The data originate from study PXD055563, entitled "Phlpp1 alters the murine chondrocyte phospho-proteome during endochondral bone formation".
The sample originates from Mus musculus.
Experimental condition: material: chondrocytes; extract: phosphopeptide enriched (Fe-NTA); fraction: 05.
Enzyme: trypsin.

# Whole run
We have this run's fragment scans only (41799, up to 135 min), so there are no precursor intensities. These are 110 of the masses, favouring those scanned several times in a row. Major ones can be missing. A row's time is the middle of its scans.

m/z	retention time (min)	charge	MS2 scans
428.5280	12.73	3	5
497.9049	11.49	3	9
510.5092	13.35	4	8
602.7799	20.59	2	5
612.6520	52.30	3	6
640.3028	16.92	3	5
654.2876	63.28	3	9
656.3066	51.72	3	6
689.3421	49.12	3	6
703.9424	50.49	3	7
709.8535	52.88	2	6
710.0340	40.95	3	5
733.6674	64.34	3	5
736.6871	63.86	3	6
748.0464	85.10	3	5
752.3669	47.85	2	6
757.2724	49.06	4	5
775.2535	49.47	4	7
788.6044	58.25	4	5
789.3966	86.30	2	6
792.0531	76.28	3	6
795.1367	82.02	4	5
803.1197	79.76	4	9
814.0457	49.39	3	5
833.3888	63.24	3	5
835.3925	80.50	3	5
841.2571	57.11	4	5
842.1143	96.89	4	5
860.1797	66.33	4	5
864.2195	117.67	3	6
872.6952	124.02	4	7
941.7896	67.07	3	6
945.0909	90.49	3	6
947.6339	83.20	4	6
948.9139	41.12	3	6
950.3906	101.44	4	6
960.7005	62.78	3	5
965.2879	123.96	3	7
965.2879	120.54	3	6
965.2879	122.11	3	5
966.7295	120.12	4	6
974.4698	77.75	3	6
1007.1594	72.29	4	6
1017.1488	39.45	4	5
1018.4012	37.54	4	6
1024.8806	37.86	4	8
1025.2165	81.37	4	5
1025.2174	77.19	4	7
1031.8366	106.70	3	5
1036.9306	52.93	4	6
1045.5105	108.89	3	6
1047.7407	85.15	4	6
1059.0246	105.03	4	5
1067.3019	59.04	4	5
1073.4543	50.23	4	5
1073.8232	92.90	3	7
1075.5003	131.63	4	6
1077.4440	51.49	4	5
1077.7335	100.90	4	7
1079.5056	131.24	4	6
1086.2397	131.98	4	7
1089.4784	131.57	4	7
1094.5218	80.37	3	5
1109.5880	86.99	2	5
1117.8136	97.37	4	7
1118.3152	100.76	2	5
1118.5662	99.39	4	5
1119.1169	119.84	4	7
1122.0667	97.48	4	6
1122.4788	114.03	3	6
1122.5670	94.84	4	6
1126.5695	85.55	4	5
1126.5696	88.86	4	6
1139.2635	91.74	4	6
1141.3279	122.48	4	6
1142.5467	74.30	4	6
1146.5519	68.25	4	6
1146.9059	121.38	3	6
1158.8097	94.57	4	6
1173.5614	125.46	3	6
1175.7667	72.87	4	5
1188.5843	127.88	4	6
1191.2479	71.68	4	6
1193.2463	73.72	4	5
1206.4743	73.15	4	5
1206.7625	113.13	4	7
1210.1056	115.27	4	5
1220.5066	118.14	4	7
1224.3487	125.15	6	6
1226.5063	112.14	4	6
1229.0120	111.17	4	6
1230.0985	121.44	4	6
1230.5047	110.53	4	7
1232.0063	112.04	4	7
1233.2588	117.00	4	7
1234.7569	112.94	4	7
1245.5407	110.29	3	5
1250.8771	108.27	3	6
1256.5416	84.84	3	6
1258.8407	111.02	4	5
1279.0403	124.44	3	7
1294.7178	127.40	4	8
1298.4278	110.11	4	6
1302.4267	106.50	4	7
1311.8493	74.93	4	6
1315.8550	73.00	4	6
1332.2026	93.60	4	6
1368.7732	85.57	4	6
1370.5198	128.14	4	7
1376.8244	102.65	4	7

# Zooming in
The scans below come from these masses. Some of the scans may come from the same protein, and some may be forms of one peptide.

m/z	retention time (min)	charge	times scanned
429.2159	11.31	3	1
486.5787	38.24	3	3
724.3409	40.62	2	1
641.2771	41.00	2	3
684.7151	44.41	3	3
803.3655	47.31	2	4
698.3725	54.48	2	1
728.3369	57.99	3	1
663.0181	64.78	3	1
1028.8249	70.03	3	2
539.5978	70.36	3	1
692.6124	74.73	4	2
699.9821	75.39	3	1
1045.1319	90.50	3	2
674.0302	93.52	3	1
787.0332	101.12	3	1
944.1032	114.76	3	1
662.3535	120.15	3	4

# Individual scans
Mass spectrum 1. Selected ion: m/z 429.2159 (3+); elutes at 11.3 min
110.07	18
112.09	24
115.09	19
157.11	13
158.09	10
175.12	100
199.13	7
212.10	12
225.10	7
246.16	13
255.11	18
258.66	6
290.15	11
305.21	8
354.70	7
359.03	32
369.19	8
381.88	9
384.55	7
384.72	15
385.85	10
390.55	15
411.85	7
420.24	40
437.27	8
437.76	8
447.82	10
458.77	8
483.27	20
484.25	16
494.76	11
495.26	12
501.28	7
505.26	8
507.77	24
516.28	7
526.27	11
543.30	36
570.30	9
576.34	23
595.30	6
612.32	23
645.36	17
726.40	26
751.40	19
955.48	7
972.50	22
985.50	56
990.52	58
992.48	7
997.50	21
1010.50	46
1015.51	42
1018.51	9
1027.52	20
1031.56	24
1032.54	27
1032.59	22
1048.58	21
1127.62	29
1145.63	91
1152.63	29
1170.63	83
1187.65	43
Explained peaks: immonium R-NH3 112.09, y1-H2O 157.11, y1-NH3 158.09, y1 175.12, y2 290.15, cleaved tag 305.21, internal PRD 369.19, y6-H3PO4 2+ 384.72, b1 420.24, y4-NH3 526.27, y4 543.30, b2 576.34, y5-H3PO4 612.32, b3-H3PO4 645.36
Candidate sequences:
1. (+304.21)-DRS(+79.97)PRDR, firm
From: Putative RNA-binding protein Luc7-like 2 (Luc7l2, Q7TNC4)

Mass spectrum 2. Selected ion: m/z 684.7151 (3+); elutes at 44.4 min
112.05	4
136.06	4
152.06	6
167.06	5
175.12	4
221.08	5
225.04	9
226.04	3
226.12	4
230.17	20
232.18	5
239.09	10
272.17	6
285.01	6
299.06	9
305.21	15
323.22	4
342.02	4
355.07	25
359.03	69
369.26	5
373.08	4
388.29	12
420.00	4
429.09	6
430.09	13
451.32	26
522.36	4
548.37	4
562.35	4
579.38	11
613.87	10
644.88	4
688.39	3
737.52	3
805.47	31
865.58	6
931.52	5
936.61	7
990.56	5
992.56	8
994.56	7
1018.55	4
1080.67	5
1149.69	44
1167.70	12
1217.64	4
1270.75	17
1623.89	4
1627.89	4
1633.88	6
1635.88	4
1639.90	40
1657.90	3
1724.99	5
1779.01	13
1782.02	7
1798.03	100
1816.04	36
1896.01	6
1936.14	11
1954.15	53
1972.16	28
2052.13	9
Explained peaks: cleaved tag 305.21, b1 2+ 369.26, y1 451.32, y2-NH3 562.35, y2 579.38, b8-H3PO4 2+ 688.39, b1 737.52, y4 805.47, b2 865.58, y6-H3PO4 931.52, b3 936.61, y7-H3PO4 1018.55, b5 1080.67, b6-H3PO4 1149.69, y9-H3PO4 1217.64, p 2052.13
Candidate sequences:
1. (+304.21)-K(+304.21)QASGS(+79.97)PEQK(+304.21), firm
From: Leucine-rich repeat flightless-interacting protein 1 (Lrrfip1, Q3UZ39)

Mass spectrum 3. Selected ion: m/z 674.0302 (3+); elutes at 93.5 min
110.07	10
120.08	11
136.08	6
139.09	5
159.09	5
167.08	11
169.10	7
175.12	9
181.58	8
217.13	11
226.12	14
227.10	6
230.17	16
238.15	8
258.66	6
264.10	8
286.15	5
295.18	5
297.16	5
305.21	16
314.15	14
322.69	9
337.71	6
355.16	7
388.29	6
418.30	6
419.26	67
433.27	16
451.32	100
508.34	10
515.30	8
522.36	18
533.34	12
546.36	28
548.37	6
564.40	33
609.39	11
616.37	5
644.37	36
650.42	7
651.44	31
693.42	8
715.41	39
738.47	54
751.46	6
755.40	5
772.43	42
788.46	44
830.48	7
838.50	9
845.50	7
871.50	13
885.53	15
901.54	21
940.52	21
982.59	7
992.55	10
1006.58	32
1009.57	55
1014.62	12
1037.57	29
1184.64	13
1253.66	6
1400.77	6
Explained peaks: immonium F 120.08, internal PQ 226.12, internal PQA 297.16, cleaved tag 305.21, b1 419.26, y1 451.32, y2 564.40, a3 616.37, b3 644.37, y3 651.44, b4 715.41, y4 738.47, b5-NH3 755.40, b5 772.43, b6 871.50, y5 885.53, b7-H3PO4 940.52, y6 982.59, b8-H3PO4 1037.57, b9-H3PO4 1184.64
Candidate sequences:
1. (+304.21)-NPQAGVS(+79.97)PFSSLK(+304.21), firm
From: B-cell CLL/lymphoma 9-like protein (Bcl9l, Q67FY2)

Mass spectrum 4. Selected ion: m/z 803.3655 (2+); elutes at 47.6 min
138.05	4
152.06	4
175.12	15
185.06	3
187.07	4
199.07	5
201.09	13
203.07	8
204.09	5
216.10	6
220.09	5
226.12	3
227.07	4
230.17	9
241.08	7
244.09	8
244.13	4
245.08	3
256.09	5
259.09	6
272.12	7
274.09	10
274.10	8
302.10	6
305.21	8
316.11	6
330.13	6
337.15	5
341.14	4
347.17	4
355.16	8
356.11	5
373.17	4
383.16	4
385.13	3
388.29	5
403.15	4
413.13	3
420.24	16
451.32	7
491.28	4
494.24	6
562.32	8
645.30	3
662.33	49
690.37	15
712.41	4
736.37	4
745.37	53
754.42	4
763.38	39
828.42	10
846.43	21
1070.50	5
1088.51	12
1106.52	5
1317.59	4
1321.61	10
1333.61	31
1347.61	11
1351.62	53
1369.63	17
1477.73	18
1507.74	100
Explained peaks: y1 175.12, cleaved tag 305.21, y3 347.17, b1 420.24, b2 491.28, y4 494.24, b3 562.32, y6-NH3 645.30, y6 662.33, b4 690.37, b6-H3PO4 846.43, y11-H3PO4 1088.51
Candidate sequences:
1. (+304.21)-DAAQSS(+79.97)PAFGDR, good
2. (+304.21)-DAAQS(+79.97)SPAFGDR, speculative
From: Delta-aminolevulinic acid dehydratase (Alad, P10518)

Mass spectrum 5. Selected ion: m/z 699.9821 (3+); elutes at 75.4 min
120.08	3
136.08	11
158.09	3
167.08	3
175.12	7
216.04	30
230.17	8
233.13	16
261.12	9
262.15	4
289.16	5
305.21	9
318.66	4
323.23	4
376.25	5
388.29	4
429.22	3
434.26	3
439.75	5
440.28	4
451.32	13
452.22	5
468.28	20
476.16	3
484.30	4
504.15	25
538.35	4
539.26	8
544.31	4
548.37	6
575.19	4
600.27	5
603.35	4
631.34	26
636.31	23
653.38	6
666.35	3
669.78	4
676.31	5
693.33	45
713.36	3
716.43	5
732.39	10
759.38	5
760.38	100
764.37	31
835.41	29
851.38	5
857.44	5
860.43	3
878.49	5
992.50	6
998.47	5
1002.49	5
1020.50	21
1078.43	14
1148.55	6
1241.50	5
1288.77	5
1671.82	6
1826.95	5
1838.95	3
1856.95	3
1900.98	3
Explained peaks: immonium Y 136.08, y1-NH3 158.09, y1 175.12, immonium Y(ph) 216.04, internal PY-CO 233.13, internal PY 261.12, y3 289.16, cleaved tag 305.21, y6 2+ 318.66, a1 440.28, y4 452.22, b1 468.28, internal PYY(+79.97) 504.15, y5 539.26, internal PYY(+79.97)A 575.19, a2 603.35, b2 631.34, y6 636.31, y12 2+ 669.78, y7-NH3 676.31, y7 693.33, a3 732.39, b3 760.38, y8 764.37, y9 835.41, b4 857.44, a5 992.50, b5-H2O 1002.49, b5 1020.50, y10 1078.43, y11 1241.50
Candidate sequences:
1. (+304.21)-YYEPYY(+79.97)AAGPSYGGR, good
From: Lipoma-preferred partner homolog (Lpp, Q8BFW7)

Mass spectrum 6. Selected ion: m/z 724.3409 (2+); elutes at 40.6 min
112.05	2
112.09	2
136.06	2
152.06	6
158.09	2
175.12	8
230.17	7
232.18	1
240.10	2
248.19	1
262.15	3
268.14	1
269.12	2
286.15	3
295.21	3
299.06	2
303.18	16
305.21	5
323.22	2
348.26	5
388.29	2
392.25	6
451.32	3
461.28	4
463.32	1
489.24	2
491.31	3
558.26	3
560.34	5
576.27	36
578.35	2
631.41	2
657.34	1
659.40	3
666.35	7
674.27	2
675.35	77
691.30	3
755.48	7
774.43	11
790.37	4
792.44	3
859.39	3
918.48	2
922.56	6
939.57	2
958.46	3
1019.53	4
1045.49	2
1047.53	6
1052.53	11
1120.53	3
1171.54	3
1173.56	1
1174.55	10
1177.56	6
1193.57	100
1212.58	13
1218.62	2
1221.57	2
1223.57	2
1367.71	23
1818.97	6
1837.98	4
Explained peaks: immonium R-NH3 112.09, y1-NH3 158.09, y1 175.12, y2-NH3 286.15, y2 303.18, cleaved tag 305.21, b1 392.25, a2 463.32, y4 489.24, b2 491.31, y5-H2O 558.26, b3-H3PO4 560.34, y5 576.27, b4-H3PO4 659.40, y6-NH3 674.27, p-H3PO4 2+ 675.35, y6 691.30, b5-H3PO4 774.43, y7 790.37, y8-H3PO4 859.39, b7-H3PO4 918.48, y9-H3PO4 958.46, b8-H3PO4 1047.53
Candidate sequences:
1. (+304.21)-SVS(+79.97)VDSGEQR, firm
From: B-cell CLL/lymphoma 9-like protein (Bcl9l, Q67FY2)

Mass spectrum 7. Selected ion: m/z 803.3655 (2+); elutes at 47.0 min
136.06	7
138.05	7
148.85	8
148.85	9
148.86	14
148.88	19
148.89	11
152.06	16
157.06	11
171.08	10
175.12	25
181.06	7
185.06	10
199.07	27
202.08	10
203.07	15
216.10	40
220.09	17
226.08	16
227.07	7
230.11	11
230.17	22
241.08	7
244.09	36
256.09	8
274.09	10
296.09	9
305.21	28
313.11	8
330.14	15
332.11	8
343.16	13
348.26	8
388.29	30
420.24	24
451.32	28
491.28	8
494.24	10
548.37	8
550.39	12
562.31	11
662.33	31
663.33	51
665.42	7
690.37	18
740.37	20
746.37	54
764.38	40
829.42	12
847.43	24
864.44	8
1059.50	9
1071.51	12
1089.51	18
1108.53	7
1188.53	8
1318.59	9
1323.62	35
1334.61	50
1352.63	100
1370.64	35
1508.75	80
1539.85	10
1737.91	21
Same precursor as scan 4. Recurring here: scan 4's b1, b2, b3, b4, y1, y4 and y6.
Explained peaks: y1 175.12, cleaved tag 305.21, y3-NH3 330.14, b1 420.24, b2 491.28, y4 494.24, b3 562.31, y6 662.33, b4 690.37
Candidate sequences:
1. (+304.21)-DAAQSS(+79.97)PAFGDR, fair
2. (+304.21)-DAAQS(+79.97)SPAFGDR, speculative
From: Delta-aminolevulinic acid dehydratase (Alad, P10518)

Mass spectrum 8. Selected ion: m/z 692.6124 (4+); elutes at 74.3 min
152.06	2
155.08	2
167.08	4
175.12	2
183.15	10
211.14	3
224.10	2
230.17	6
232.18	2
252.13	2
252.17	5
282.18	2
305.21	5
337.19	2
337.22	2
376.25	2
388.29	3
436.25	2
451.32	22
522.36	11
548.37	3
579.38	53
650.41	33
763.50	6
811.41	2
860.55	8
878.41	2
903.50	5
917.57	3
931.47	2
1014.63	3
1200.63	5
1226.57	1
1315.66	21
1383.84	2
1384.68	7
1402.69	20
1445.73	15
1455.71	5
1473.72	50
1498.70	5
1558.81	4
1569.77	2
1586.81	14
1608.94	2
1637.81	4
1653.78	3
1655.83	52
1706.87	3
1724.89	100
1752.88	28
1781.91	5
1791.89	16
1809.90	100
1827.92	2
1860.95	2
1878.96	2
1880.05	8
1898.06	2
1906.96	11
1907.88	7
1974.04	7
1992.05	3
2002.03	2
Explained peaks: internal PG 155.08, internal PL-CO 183.15, internal PL 211.14, internal PGP 252.13, internal PLA 282.18, cleaved tag 305.21, b1 376.25, internal PGPLA 436.25, y1 451.32, y2 522.36, y3 579.38, y4 650.41, y5 763.50, y6 860.55, b5 903.50, y7 917.57, y8 1014.63, b8 1200.63, b9 1315.66, b10-H2O 1384.68, b10 1402.69, a11 1445.73, b11-H2O 1455.71, b11 1473.72, a12 1558.81, b12-NH3 1569.77, b12 1586.81, b13-H3PO4 1655.83, b14-H3PO4 1752.88, b15-H3PO4 1809.90, b16-H3PO4 1906.96, b15 1907.88
Candidate sequences:
1. (+304.21)-AENQRPAEDSALS(+79.97)PGPLAGAK(+304.21), firm
From: Leucine-rich repeat flightless-interacting protein 1 (Lrrfip1, Q3UZ39)

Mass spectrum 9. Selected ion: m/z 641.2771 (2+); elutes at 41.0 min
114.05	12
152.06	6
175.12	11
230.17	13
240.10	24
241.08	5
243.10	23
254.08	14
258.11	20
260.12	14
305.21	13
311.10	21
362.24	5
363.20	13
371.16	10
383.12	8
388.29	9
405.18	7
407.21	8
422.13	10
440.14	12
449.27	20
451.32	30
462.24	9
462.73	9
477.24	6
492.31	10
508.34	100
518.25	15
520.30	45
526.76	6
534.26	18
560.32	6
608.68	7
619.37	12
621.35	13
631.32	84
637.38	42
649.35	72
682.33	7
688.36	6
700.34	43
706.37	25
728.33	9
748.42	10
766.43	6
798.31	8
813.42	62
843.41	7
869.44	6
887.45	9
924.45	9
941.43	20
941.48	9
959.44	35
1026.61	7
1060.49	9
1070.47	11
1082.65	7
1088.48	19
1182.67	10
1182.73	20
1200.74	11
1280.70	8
Explained peaks: b1 114.05, y1 175.12, b2 243.10, y3 363.20, b3 371.16, y8-H3PO4 2+ 407.21, y4 477.24, y5 534.26, y6 631.32, y7-H3PO4 700.34, y7 798.31, y8-H3PO4 813.42, y9-H3PO4 941.48
Candidate sequences:
1. (+42.01)-AEQLS(+79.97)PGNSTR, firm
From: Ring finger protein 113A1 (Rnf113a1, Q8R3P8)

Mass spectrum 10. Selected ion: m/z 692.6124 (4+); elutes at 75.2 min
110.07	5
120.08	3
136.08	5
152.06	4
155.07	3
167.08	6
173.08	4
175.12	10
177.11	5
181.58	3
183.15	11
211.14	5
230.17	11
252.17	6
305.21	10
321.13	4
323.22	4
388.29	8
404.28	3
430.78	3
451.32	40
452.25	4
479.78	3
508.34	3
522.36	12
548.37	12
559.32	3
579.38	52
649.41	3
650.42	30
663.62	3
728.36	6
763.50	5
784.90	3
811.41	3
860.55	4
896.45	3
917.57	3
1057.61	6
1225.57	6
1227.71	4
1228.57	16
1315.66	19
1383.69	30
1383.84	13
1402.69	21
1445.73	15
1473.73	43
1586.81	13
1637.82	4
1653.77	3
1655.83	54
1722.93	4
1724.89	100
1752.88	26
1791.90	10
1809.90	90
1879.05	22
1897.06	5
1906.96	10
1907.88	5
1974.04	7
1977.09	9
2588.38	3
Same precursor as scan 8. The peaks in common include that scan's b15, y1, y2, y3, y4, y5, y6 and y7.
Explained peaks: internal PL-CO 183.15, internal PL 211.14, cleaved tag 305.21, y6 2+ 430.78, y1 451.32, b5 2+ 452.25, y2 522.36, y3 579.38, y4 650.42, b11-H2O 2+ 728.36, y5 763.50, b12-H2O 2+ 784.90, y6 860.55, y7 917.57, b9 1315.66, b10 1402.69, a11 1445.73, b11 1473.73, b12 1586.81, b13-H3PO4 1655.83, b14-H3PO4 1752.88, b15-H3PO4 1809.90, b16-H3PO4 1906.96, b15 1907.88
Candidate sequences:
1. (+304.21)-AENQRPAEDSALS(+79.97)PGPLAGAK(+304.21), firm
From: Leucine-rich repeat flightless-interacting protein 1 (Lrrfip1, Q3UZ39)

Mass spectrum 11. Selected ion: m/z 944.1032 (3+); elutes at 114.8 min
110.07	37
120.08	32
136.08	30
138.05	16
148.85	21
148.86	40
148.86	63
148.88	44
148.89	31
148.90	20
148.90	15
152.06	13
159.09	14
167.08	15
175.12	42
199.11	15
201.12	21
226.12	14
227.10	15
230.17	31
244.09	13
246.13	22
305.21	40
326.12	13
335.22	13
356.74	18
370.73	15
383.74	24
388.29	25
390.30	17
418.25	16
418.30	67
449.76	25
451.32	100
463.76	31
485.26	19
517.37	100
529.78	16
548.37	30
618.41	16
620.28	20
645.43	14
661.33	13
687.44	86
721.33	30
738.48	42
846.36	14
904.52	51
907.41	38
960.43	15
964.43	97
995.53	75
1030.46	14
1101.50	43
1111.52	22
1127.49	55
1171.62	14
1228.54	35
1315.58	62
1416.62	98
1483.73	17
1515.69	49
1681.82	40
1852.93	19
Explained peaks: immonium Y 136.08, immonium W 159.09, y1 175.12, internal VT 201.12, cleaved tag 305.21, a1 390.30, b1 418.30, b2 517.37, b3 618.41, y5 620.28, b4-H3PO4 687.44, y6 721.33, y7 907.41, y8 964.43, y9 1127.49, y10 1228.54, y11 1315.58, y12 1416.62, y13 1515.69
Candidate sequences:
1. (+304.21)-LVTS(+79.97)PC(+57.02)C(+57.02)IVTSTYGWTANMER, firm
From: Heat shock protein HSP 90-alpha (Hsp90aa1, P07901)

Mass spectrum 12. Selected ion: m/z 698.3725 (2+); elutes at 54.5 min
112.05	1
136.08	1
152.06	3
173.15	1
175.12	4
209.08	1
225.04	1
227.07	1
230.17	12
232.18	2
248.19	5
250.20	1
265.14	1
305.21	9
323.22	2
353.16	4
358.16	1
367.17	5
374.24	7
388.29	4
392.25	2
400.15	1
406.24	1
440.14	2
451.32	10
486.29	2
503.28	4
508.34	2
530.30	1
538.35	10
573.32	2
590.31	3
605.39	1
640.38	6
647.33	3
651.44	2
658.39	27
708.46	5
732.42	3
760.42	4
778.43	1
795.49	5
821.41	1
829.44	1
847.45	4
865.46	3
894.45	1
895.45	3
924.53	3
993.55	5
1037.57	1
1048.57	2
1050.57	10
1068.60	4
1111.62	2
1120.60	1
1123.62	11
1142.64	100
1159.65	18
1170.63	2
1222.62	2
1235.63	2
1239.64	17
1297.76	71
Explained peaks: cleaved tag 305.21, y1 451.32, b2-H3PO4 503.28, y2 538.35, b3-H3PO4 590.31, b4-H3PO4 647.33, y3 651.44, y4 708.46, b5-H3PO4 760.42, y5 795.49, b6-H3PO4 847.45, y6 924.53
Candidate sequences:
1. (+304.21)-S(+79.97)ESGLSK(+304.21), good
From: PWWP domain-containing DNA repair factor 3A (Pwwp3a, Q6DID5)

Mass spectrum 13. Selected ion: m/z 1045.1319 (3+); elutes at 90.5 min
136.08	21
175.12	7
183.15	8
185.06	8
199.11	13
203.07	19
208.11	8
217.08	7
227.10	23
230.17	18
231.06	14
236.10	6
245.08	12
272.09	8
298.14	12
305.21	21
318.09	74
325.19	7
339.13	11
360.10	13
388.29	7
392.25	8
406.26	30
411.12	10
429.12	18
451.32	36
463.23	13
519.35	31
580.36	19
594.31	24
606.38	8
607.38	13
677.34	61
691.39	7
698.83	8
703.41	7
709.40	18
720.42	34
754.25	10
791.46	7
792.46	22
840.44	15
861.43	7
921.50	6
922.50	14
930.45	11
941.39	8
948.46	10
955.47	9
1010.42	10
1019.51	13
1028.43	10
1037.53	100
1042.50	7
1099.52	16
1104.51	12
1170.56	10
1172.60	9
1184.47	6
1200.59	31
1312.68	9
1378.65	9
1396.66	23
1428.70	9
Explained peaks: internal PEA 298.14, cleaved tag 305.21, internal PLN 325.19, b1 392.25, y1 451.32, y2 580.36, b3 594.31, b4-H3PO4 677.34, y3-H2O 691.39, y10 2+ 698.83, y3 709.40, y4 840.44, b6-H3PO4 861.43, b6-H2O 941.39, b7-H3PO4 948.46, y5 955.47, b7-H2O 1028.43, y6 1042.50, y7 1099.52, y8 1170.56, y10-H2O 1378.65, y10 1396.66
Candidate sequences:
1. (+304.21)-SSDT(+79.97)PSSSS(+79.97)PLNLPEAGSDMEEK(+304.21), fair
2. (+304.21)-SSDT(+79.97)PSSS(+79.97)SPLNLPEAGSDMEEK(+304.21), speculative
From: Capping protein-inhibiting regulator of actin dynamics (Cracd, Q5PR69)

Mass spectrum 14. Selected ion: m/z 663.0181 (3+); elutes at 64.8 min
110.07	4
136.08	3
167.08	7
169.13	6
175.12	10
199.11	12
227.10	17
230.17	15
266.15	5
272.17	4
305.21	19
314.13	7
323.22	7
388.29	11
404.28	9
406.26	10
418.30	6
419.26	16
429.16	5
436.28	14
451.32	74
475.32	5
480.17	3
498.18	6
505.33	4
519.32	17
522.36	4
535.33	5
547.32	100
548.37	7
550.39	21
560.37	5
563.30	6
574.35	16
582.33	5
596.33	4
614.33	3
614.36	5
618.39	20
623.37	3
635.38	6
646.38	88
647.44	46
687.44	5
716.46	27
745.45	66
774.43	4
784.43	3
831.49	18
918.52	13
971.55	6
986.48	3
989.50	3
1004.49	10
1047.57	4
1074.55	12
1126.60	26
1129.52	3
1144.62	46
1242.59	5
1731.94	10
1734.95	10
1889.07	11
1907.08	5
Explained peaks: internal PE-CO 199.11, internal PE 227.10, cleaved tag 305.21, internal PES 314.13, b1 419.26, internal PESD 429.16, y1 451.32, a2 519.32, b2 547.32, y2 550.39, a3 618.39, b3 646.38, y3 647.44, y4-H3PO4 716.46, b4 745.45, y5-H3PO4 831.49, y6-H3PO4 918.52, b6 971.55, y7-H3PO4 1047.57, y8-H3PO4 1144.62, y8 1242.59
Candidate sequences:
1. (+304.21)-NQVVPESDS(+79.97)PVK(+304.21), firm
From: DNA ligase 1 (Lig1, P37913)

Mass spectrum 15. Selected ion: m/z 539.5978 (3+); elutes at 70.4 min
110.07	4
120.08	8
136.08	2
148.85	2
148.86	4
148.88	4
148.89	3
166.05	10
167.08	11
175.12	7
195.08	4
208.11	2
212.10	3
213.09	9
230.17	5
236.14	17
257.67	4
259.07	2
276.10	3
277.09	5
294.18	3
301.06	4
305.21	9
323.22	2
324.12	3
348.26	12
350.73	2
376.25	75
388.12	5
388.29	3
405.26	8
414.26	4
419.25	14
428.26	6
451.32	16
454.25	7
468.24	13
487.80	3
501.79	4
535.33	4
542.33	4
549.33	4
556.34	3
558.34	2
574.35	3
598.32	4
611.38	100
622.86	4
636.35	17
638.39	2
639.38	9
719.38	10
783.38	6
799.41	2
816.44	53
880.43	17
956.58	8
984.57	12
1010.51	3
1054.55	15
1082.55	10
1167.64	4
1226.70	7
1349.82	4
Explained peaks: immonium F 120.08, y1 175.12, cleaved tag 305.21, a1 348.26, b1 376.25, b3-H3PO4 542.33, y5 636.35, b4-H3PO4 639.38, y6-CH4SO 719.38, y6 783.38, y7-CH4SO 816.44, y7 880.43
Candidate sequences:
1. (+304.21)-APS(+79.97)PPM(+15.99)SQVFR, firm
From: Eukaryotic translation initiation factor 4E transporter (Eif4enif1, Q9EST3)

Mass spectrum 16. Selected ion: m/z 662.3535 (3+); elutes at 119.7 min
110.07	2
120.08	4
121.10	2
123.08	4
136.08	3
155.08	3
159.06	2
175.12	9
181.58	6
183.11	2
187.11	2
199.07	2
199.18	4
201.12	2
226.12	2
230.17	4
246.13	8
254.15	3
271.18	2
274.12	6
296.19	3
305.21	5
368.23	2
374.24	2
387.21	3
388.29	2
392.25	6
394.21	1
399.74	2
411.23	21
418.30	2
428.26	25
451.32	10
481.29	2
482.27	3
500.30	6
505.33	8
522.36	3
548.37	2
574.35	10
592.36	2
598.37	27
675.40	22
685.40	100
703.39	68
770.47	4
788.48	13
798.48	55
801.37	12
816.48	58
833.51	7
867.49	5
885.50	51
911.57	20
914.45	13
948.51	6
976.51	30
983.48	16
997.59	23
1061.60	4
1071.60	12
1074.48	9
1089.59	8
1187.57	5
Explained peaks: internal PG 155.08, y1 175.12, internal IS-H2O 183.11, internal SV 187.11, internal IS 201.12, internal APG 226.12, internal LC(+57.02)-CO 246.13, internal PGV 254.15, internal LC(+57.02) 274.12, cleaved tag 305.21, internal LC(+57.02)L 387.21, b1 392.25, y4-NH3 411.23, y4 428.26, y5-NH3 482.27, b2 505.33, b3-H3PO4 574.35, y6 598.37, y7 685.40, b4-H3PO4 703.39, y8 798.48, b4 801.37, b5-H3PO4 816.48, y9 911.57, b5 914.45, b6-H3PO4 976.51, y10 1071.60, b6 1074.48, b7-H3PO4 1089.59, b7 1187.57
Candidate sequences:
1. (+304.21)-SLS(+79.97)ELC(+57.02)LISVAPGVR, firm
From: Pleckstrin homology domain-containing family G member 5 (Plekhg5, Q66T02)

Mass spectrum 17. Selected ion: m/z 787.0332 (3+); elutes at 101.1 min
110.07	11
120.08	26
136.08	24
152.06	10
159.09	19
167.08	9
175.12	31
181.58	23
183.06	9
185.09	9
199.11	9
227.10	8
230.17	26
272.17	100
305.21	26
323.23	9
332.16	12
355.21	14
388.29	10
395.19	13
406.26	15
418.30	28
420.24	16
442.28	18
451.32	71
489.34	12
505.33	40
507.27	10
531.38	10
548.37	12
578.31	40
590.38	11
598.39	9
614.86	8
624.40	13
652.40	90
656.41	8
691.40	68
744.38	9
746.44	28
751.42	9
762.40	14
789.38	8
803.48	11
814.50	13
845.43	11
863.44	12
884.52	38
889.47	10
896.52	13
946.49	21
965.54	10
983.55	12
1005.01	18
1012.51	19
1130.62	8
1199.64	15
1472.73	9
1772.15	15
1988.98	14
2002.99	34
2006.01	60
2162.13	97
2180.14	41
Explained peaks: immonium F 120.08, immonium Y 136.08, y1 175.12, y2 272.17, cleaved tag 305.21, internal PFS 332.16, y6 2+ 395.19, b1 406.26, b2 505.33, a3 624.40, b3 652.40, y6-H3PO4 691.40, y6 789.38, b5 896.52, b6-H2O 965.54, b6 983.55, b10-H3PO4 1472.73
Candidate sequences:
1. (+304.21)-TVFPFSYQES(+79.97)PPRS(+79.97)PR, firm
From: 5'-AMP-activated protein kinase subunit gamma-2 (Prkag2, Q91WG5)

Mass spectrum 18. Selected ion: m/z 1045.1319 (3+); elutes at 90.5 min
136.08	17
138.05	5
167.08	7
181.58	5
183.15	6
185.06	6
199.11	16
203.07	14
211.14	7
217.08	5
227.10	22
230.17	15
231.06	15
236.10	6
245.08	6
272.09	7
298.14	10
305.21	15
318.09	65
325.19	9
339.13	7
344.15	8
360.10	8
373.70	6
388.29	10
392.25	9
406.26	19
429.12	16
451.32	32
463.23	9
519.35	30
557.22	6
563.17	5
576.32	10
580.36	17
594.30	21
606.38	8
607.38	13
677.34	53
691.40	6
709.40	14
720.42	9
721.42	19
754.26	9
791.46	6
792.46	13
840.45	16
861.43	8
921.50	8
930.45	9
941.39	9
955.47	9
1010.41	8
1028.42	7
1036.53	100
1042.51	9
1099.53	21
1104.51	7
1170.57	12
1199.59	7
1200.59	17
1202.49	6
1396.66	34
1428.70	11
Explained peaks: internal PEA 298.14, cleaved tag 305.21, internal PLN 325.19, b1 392.25, y1 451.32, internal PEAGSD 557.22, y2 580.36, b3 594.30, b4-H3PO4 677.34, y3-H2O 691.40, y3 709.40, y4 840.45, b6-H3PO4 861.43, b6-H2O 941.39, y5 955.47, b7-H2O 1028.42, y6 1042.51, y7 1099.53, y8 1170.57, b9-H3PO4 1202.49, y10 1396.66
Candidate sequences:
1. (+304.21)-SSDT(+79.97)PSSSS(+79.97)PLNLPEAGSDMEEK(+304.21), tentative
2. (+304.21)-SSDT(+79.97)PSS(+79.97)SSPLNLPEAGSDMEEK(+304.21), speculative
3. (+304.21)-SSDT(+79.97)PSSS(+79.97)SPLNLPEAGSDMEEK(+304.21), speculative
From: Capping protein-inhibiting regulator of actin dynamics (Cracd, Q5PR69)

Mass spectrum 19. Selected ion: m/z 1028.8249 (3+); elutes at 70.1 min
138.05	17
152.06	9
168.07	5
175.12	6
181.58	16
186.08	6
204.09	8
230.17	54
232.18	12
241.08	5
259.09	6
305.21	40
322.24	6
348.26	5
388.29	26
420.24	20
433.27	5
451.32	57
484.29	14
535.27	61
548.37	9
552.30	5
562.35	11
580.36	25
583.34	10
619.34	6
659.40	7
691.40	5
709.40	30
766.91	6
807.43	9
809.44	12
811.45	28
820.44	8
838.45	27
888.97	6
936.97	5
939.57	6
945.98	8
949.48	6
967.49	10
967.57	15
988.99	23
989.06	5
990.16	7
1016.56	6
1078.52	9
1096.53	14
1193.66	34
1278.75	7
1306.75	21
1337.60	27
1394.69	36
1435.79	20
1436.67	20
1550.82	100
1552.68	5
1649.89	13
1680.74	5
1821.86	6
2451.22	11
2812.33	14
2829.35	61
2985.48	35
Explained peaks: internal EE-H2O 241.08, internal EE 259.09, cleaved tag 305.21, b1 420.24, y1 451.32, b3 2+ 484.29, b2 535.27, y2-H2O 562.35, y2 580.36, internal K(+304.21)PE 659.40, y3-H2O 691.40, y3 709.40, b8-H2O 2+ 766.91, y4-H2O 820.44, y4 838.45, a3 939.57, b12-H3PO4 2+ 945.98, y5-H2O 949.48, y5 967.49, b3 967.57, y6-H2O 1078.52, y6 1096.53, b5 1193.66, a6 1278.75, b6 1306.75, y9-H3PO4 1337.60, b7 1435.79, y10-H3PO4 1436.67, b8 1550.82, b9 1649.89, y12-H3PO4 1680.74
Candidate sequences:
1. (+304.21)-DDK(+304.21)PEIEDVGS(+79.97)DEEEEEK(+304.21), firm
From: Heat shock protein HSP 90-alpha (Hsp90aa1, P07901)

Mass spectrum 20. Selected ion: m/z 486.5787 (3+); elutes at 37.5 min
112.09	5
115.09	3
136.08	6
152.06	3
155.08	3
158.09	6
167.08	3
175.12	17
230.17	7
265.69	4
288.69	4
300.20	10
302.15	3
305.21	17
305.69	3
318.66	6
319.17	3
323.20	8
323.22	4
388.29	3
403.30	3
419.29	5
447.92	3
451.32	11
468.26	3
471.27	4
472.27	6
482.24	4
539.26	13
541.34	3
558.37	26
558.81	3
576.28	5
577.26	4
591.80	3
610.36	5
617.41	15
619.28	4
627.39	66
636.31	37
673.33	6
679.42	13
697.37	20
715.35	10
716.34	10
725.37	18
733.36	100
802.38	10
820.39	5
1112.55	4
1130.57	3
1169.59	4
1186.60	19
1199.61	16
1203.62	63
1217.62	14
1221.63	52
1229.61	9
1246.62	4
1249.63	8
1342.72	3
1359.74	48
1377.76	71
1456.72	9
Explained peaks: immonium R-NH3 112.09, immonium Y 136.08, internal PG 155.08, y1-NH3 158.09, y1 175.12, y3-NH3 302.15, cleaved tag 305.21, y6 2+ 318.66, y3 319.17, y4 482.24, y5 539.26, b2-NH3 541.34, b2 558.37, y6-NH3 619.28, b3-H3PO4 627.39, y6 636.31, a3 697.37, y7-H2O 715.35, y7-NH3 716.34, b3 725.37, y7 733.36, y8-H3PO4 802.38
Candidate sequences:
1. (+304.21)-PRS(+79.97)PPGYGSR, firm
From: Histone RNA hairpin-binding protein (Slbp, P97440)

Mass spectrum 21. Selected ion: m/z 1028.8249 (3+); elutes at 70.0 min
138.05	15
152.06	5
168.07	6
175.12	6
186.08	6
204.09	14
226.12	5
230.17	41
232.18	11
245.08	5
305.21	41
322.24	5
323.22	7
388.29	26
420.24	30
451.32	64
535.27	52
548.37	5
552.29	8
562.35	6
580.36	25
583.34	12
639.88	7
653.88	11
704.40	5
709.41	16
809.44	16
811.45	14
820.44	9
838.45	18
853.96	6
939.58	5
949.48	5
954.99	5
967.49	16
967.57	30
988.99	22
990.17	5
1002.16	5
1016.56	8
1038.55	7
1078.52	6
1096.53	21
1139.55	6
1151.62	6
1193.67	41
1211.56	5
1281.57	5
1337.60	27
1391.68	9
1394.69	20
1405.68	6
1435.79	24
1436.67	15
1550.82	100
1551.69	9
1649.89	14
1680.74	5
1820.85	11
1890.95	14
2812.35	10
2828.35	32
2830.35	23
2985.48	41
Same precursor as scan 19 and at about the same time. Shared peaks include scan 19's b8, b9, y1, y2, y3, y4, y5 and y6.
Explained peaks: internal ED 245.08, cleaved tag 305.21, b1 420.24, y1 451.32, b2 535.27, y2-H2O 562.35, y2 580.36, b6 2+ 653.88, y3 709.41, y4-H2O 820.44, y4 838.45, b10 2+ 853.96, a3 939.58, y5-H2O 949.48, y5 967.49, b3 967.57, y6-H2O 1078.52, y6 1096.53, b15-H3PO4 2+ 1139.55, b5 1193.67, y7 1211.56, y9-H3PO4 1337.60, b7 1435.79, y10-H3PO4 1436.67, b8 1550.82, y11-H3PO4 1551.69, b9 1649.89, y12-H3PO4 1680.74, b12-H3PO4 1890.95
Candidate sequences:
1. (+304.21)-DDK(+304.21)PEIEDVGS(+79.97)DEEEEEK(+304.21), firm
From: Heat shock protein HSP 90-alpha (Hsp90aa1, P07901)

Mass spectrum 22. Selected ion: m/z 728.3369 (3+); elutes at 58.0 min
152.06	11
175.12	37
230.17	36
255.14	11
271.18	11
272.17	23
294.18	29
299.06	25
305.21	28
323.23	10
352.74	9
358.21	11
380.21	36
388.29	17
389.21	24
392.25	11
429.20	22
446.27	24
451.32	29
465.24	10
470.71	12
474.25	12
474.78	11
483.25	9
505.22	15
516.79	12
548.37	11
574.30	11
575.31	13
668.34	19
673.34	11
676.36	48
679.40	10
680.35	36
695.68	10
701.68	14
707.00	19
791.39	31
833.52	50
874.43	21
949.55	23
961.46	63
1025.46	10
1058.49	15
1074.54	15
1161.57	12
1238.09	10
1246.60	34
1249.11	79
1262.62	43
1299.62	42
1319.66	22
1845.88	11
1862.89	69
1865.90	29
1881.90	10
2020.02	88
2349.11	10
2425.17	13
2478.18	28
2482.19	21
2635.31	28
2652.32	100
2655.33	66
Explained peaks: y1 175.12, y2-NH3 271.18, b3-H3PO4 2+ 294.18, cleaved tag 305.21, y3-NH3 358.21, b5-H3PO4 2+ 380.21, b5 2+ 429.20, y4 446.27, b6-H2O 2+ 470.71, b7-H3PO4 2+ 474.25, b9-H3PO4 2+ 574.30, y5 575.31, y6 676.36, p-H3PO4 3+ 695.68, p-CH4SO 3+ 707.00, y7 791.39, y8-CH4SO 874.43, y9-CH4SO 961.46, y9 1025.46, y10-CH4SO 1074.54, y11-CH4SO 1161.57, y12-CH4SO 1262.62
Candidate sequences:
1. (+304.21)-RGS(+79.97)GDTSISM(+15.99)DTEASIR, firm
From: Leucine-rich repeat flightless-interacting protein 1 (Lrrfip1, Q3UZ39)

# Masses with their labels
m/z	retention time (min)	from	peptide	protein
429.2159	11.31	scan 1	(+304.21)-DRS(+79.97)PRDR	Luc7l2
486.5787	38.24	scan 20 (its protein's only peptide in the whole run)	(+304.21)-PRS(+79.97)PPGYGSR	Slbp (rests on one peptide)
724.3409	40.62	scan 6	(+304.21)-SVS(+79.97)VDSGEQR	Bcl9l
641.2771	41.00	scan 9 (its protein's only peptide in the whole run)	(+42.01)-AEQLS(+79.97)PGNSTR	Rnf113a1 (rests on one peptide)
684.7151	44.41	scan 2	(+304.21)-K(+304.21)QASGS(+79.97)PEQK(+304.21)	Lrrfip1
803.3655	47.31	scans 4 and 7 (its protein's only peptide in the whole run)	(+304.21)-DAAQSS(+79.97)PAFGDR (site uncertain)	Alad (rests on one peptide)
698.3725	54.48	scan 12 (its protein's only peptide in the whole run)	(+304.21)-S(+79.97)ESGLSK(+304.21)	Pwwp3a (rests on one peptide)
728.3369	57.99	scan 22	(+304.21)-RGS(+79.97)GDTSISM(+15.99)DTEASIR	Lrrfip1
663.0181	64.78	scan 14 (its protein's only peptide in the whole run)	(+304.21)-NQVVPESDS(+79.97)PVK(+304.21)	Lig1 (rests on one peptide)
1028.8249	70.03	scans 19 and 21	(+304.21)-DDK(+304.21)PEIEDVGS(+79.97)DEEEEEK(+304.21)	Hsp90aa1
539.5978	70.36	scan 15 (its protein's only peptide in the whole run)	(+304.21)-APS(+79.97)PPM(+15.99)SQVFR	Eif4enif1 (rests on one peptide)
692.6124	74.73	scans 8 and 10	(+304.21)-AENQRPAEDSALS(+79.97)PGPLAGAK(+304.21)	Lrrfip1
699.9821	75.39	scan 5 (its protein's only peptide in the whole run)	(+304.21)-YYEPYY(+79.97)AAGPSYGGR	Lpp (rests on one peptide)
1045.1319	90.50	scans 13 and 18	(+304.21)-SSDT(+79.97)PSSSS(+79.97)PLNLPEAGSDMEEK(+304.21) (site uncertain)	Cracd
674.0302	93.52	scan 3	(+304.21)-NPQAGVS(+79.97)PFSSLK(+304.21)	Bcl9l
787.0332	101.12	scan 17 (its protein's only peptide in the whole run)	(+304.21)-TVFPFSYQES(+79.97)PPRS(+79.97)PR	Prkag2 (rests on one peptide)
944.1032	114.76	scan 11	(+304.21)-LVTS(+79.97)PC(+57.02)C(+57.02)IVTSTYGWTANMER	Hsp90aa1
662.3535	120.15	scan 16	(+304.21)-SLS(+79.97)ELC(+57.02)LISVAPGVR	Plekhg5

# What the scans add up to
- Scans 2, 8, 10 and 22: 3 peptides of Leucine-rich repeat flightless-interacting protein 1 (Lrrfip1, Q3UZ39). These scans cover residues 86-102, 290-310 and 600-609 of its 729 residues.
- Scans 3 and 6: 2 peptides of B-cell CLL/lymphoma 9-like protein (Bcl9l, Q67FY2). These scans cover residues 96-108 and 116-125 of its 1494 residues.
- Scans 11, 19 and 21: 2 peptides of Heat shock protein HSP 90-alpha (Hsp90aa1, P07901). These scans cover residues 253-270 and 593-613 of its 733 residues.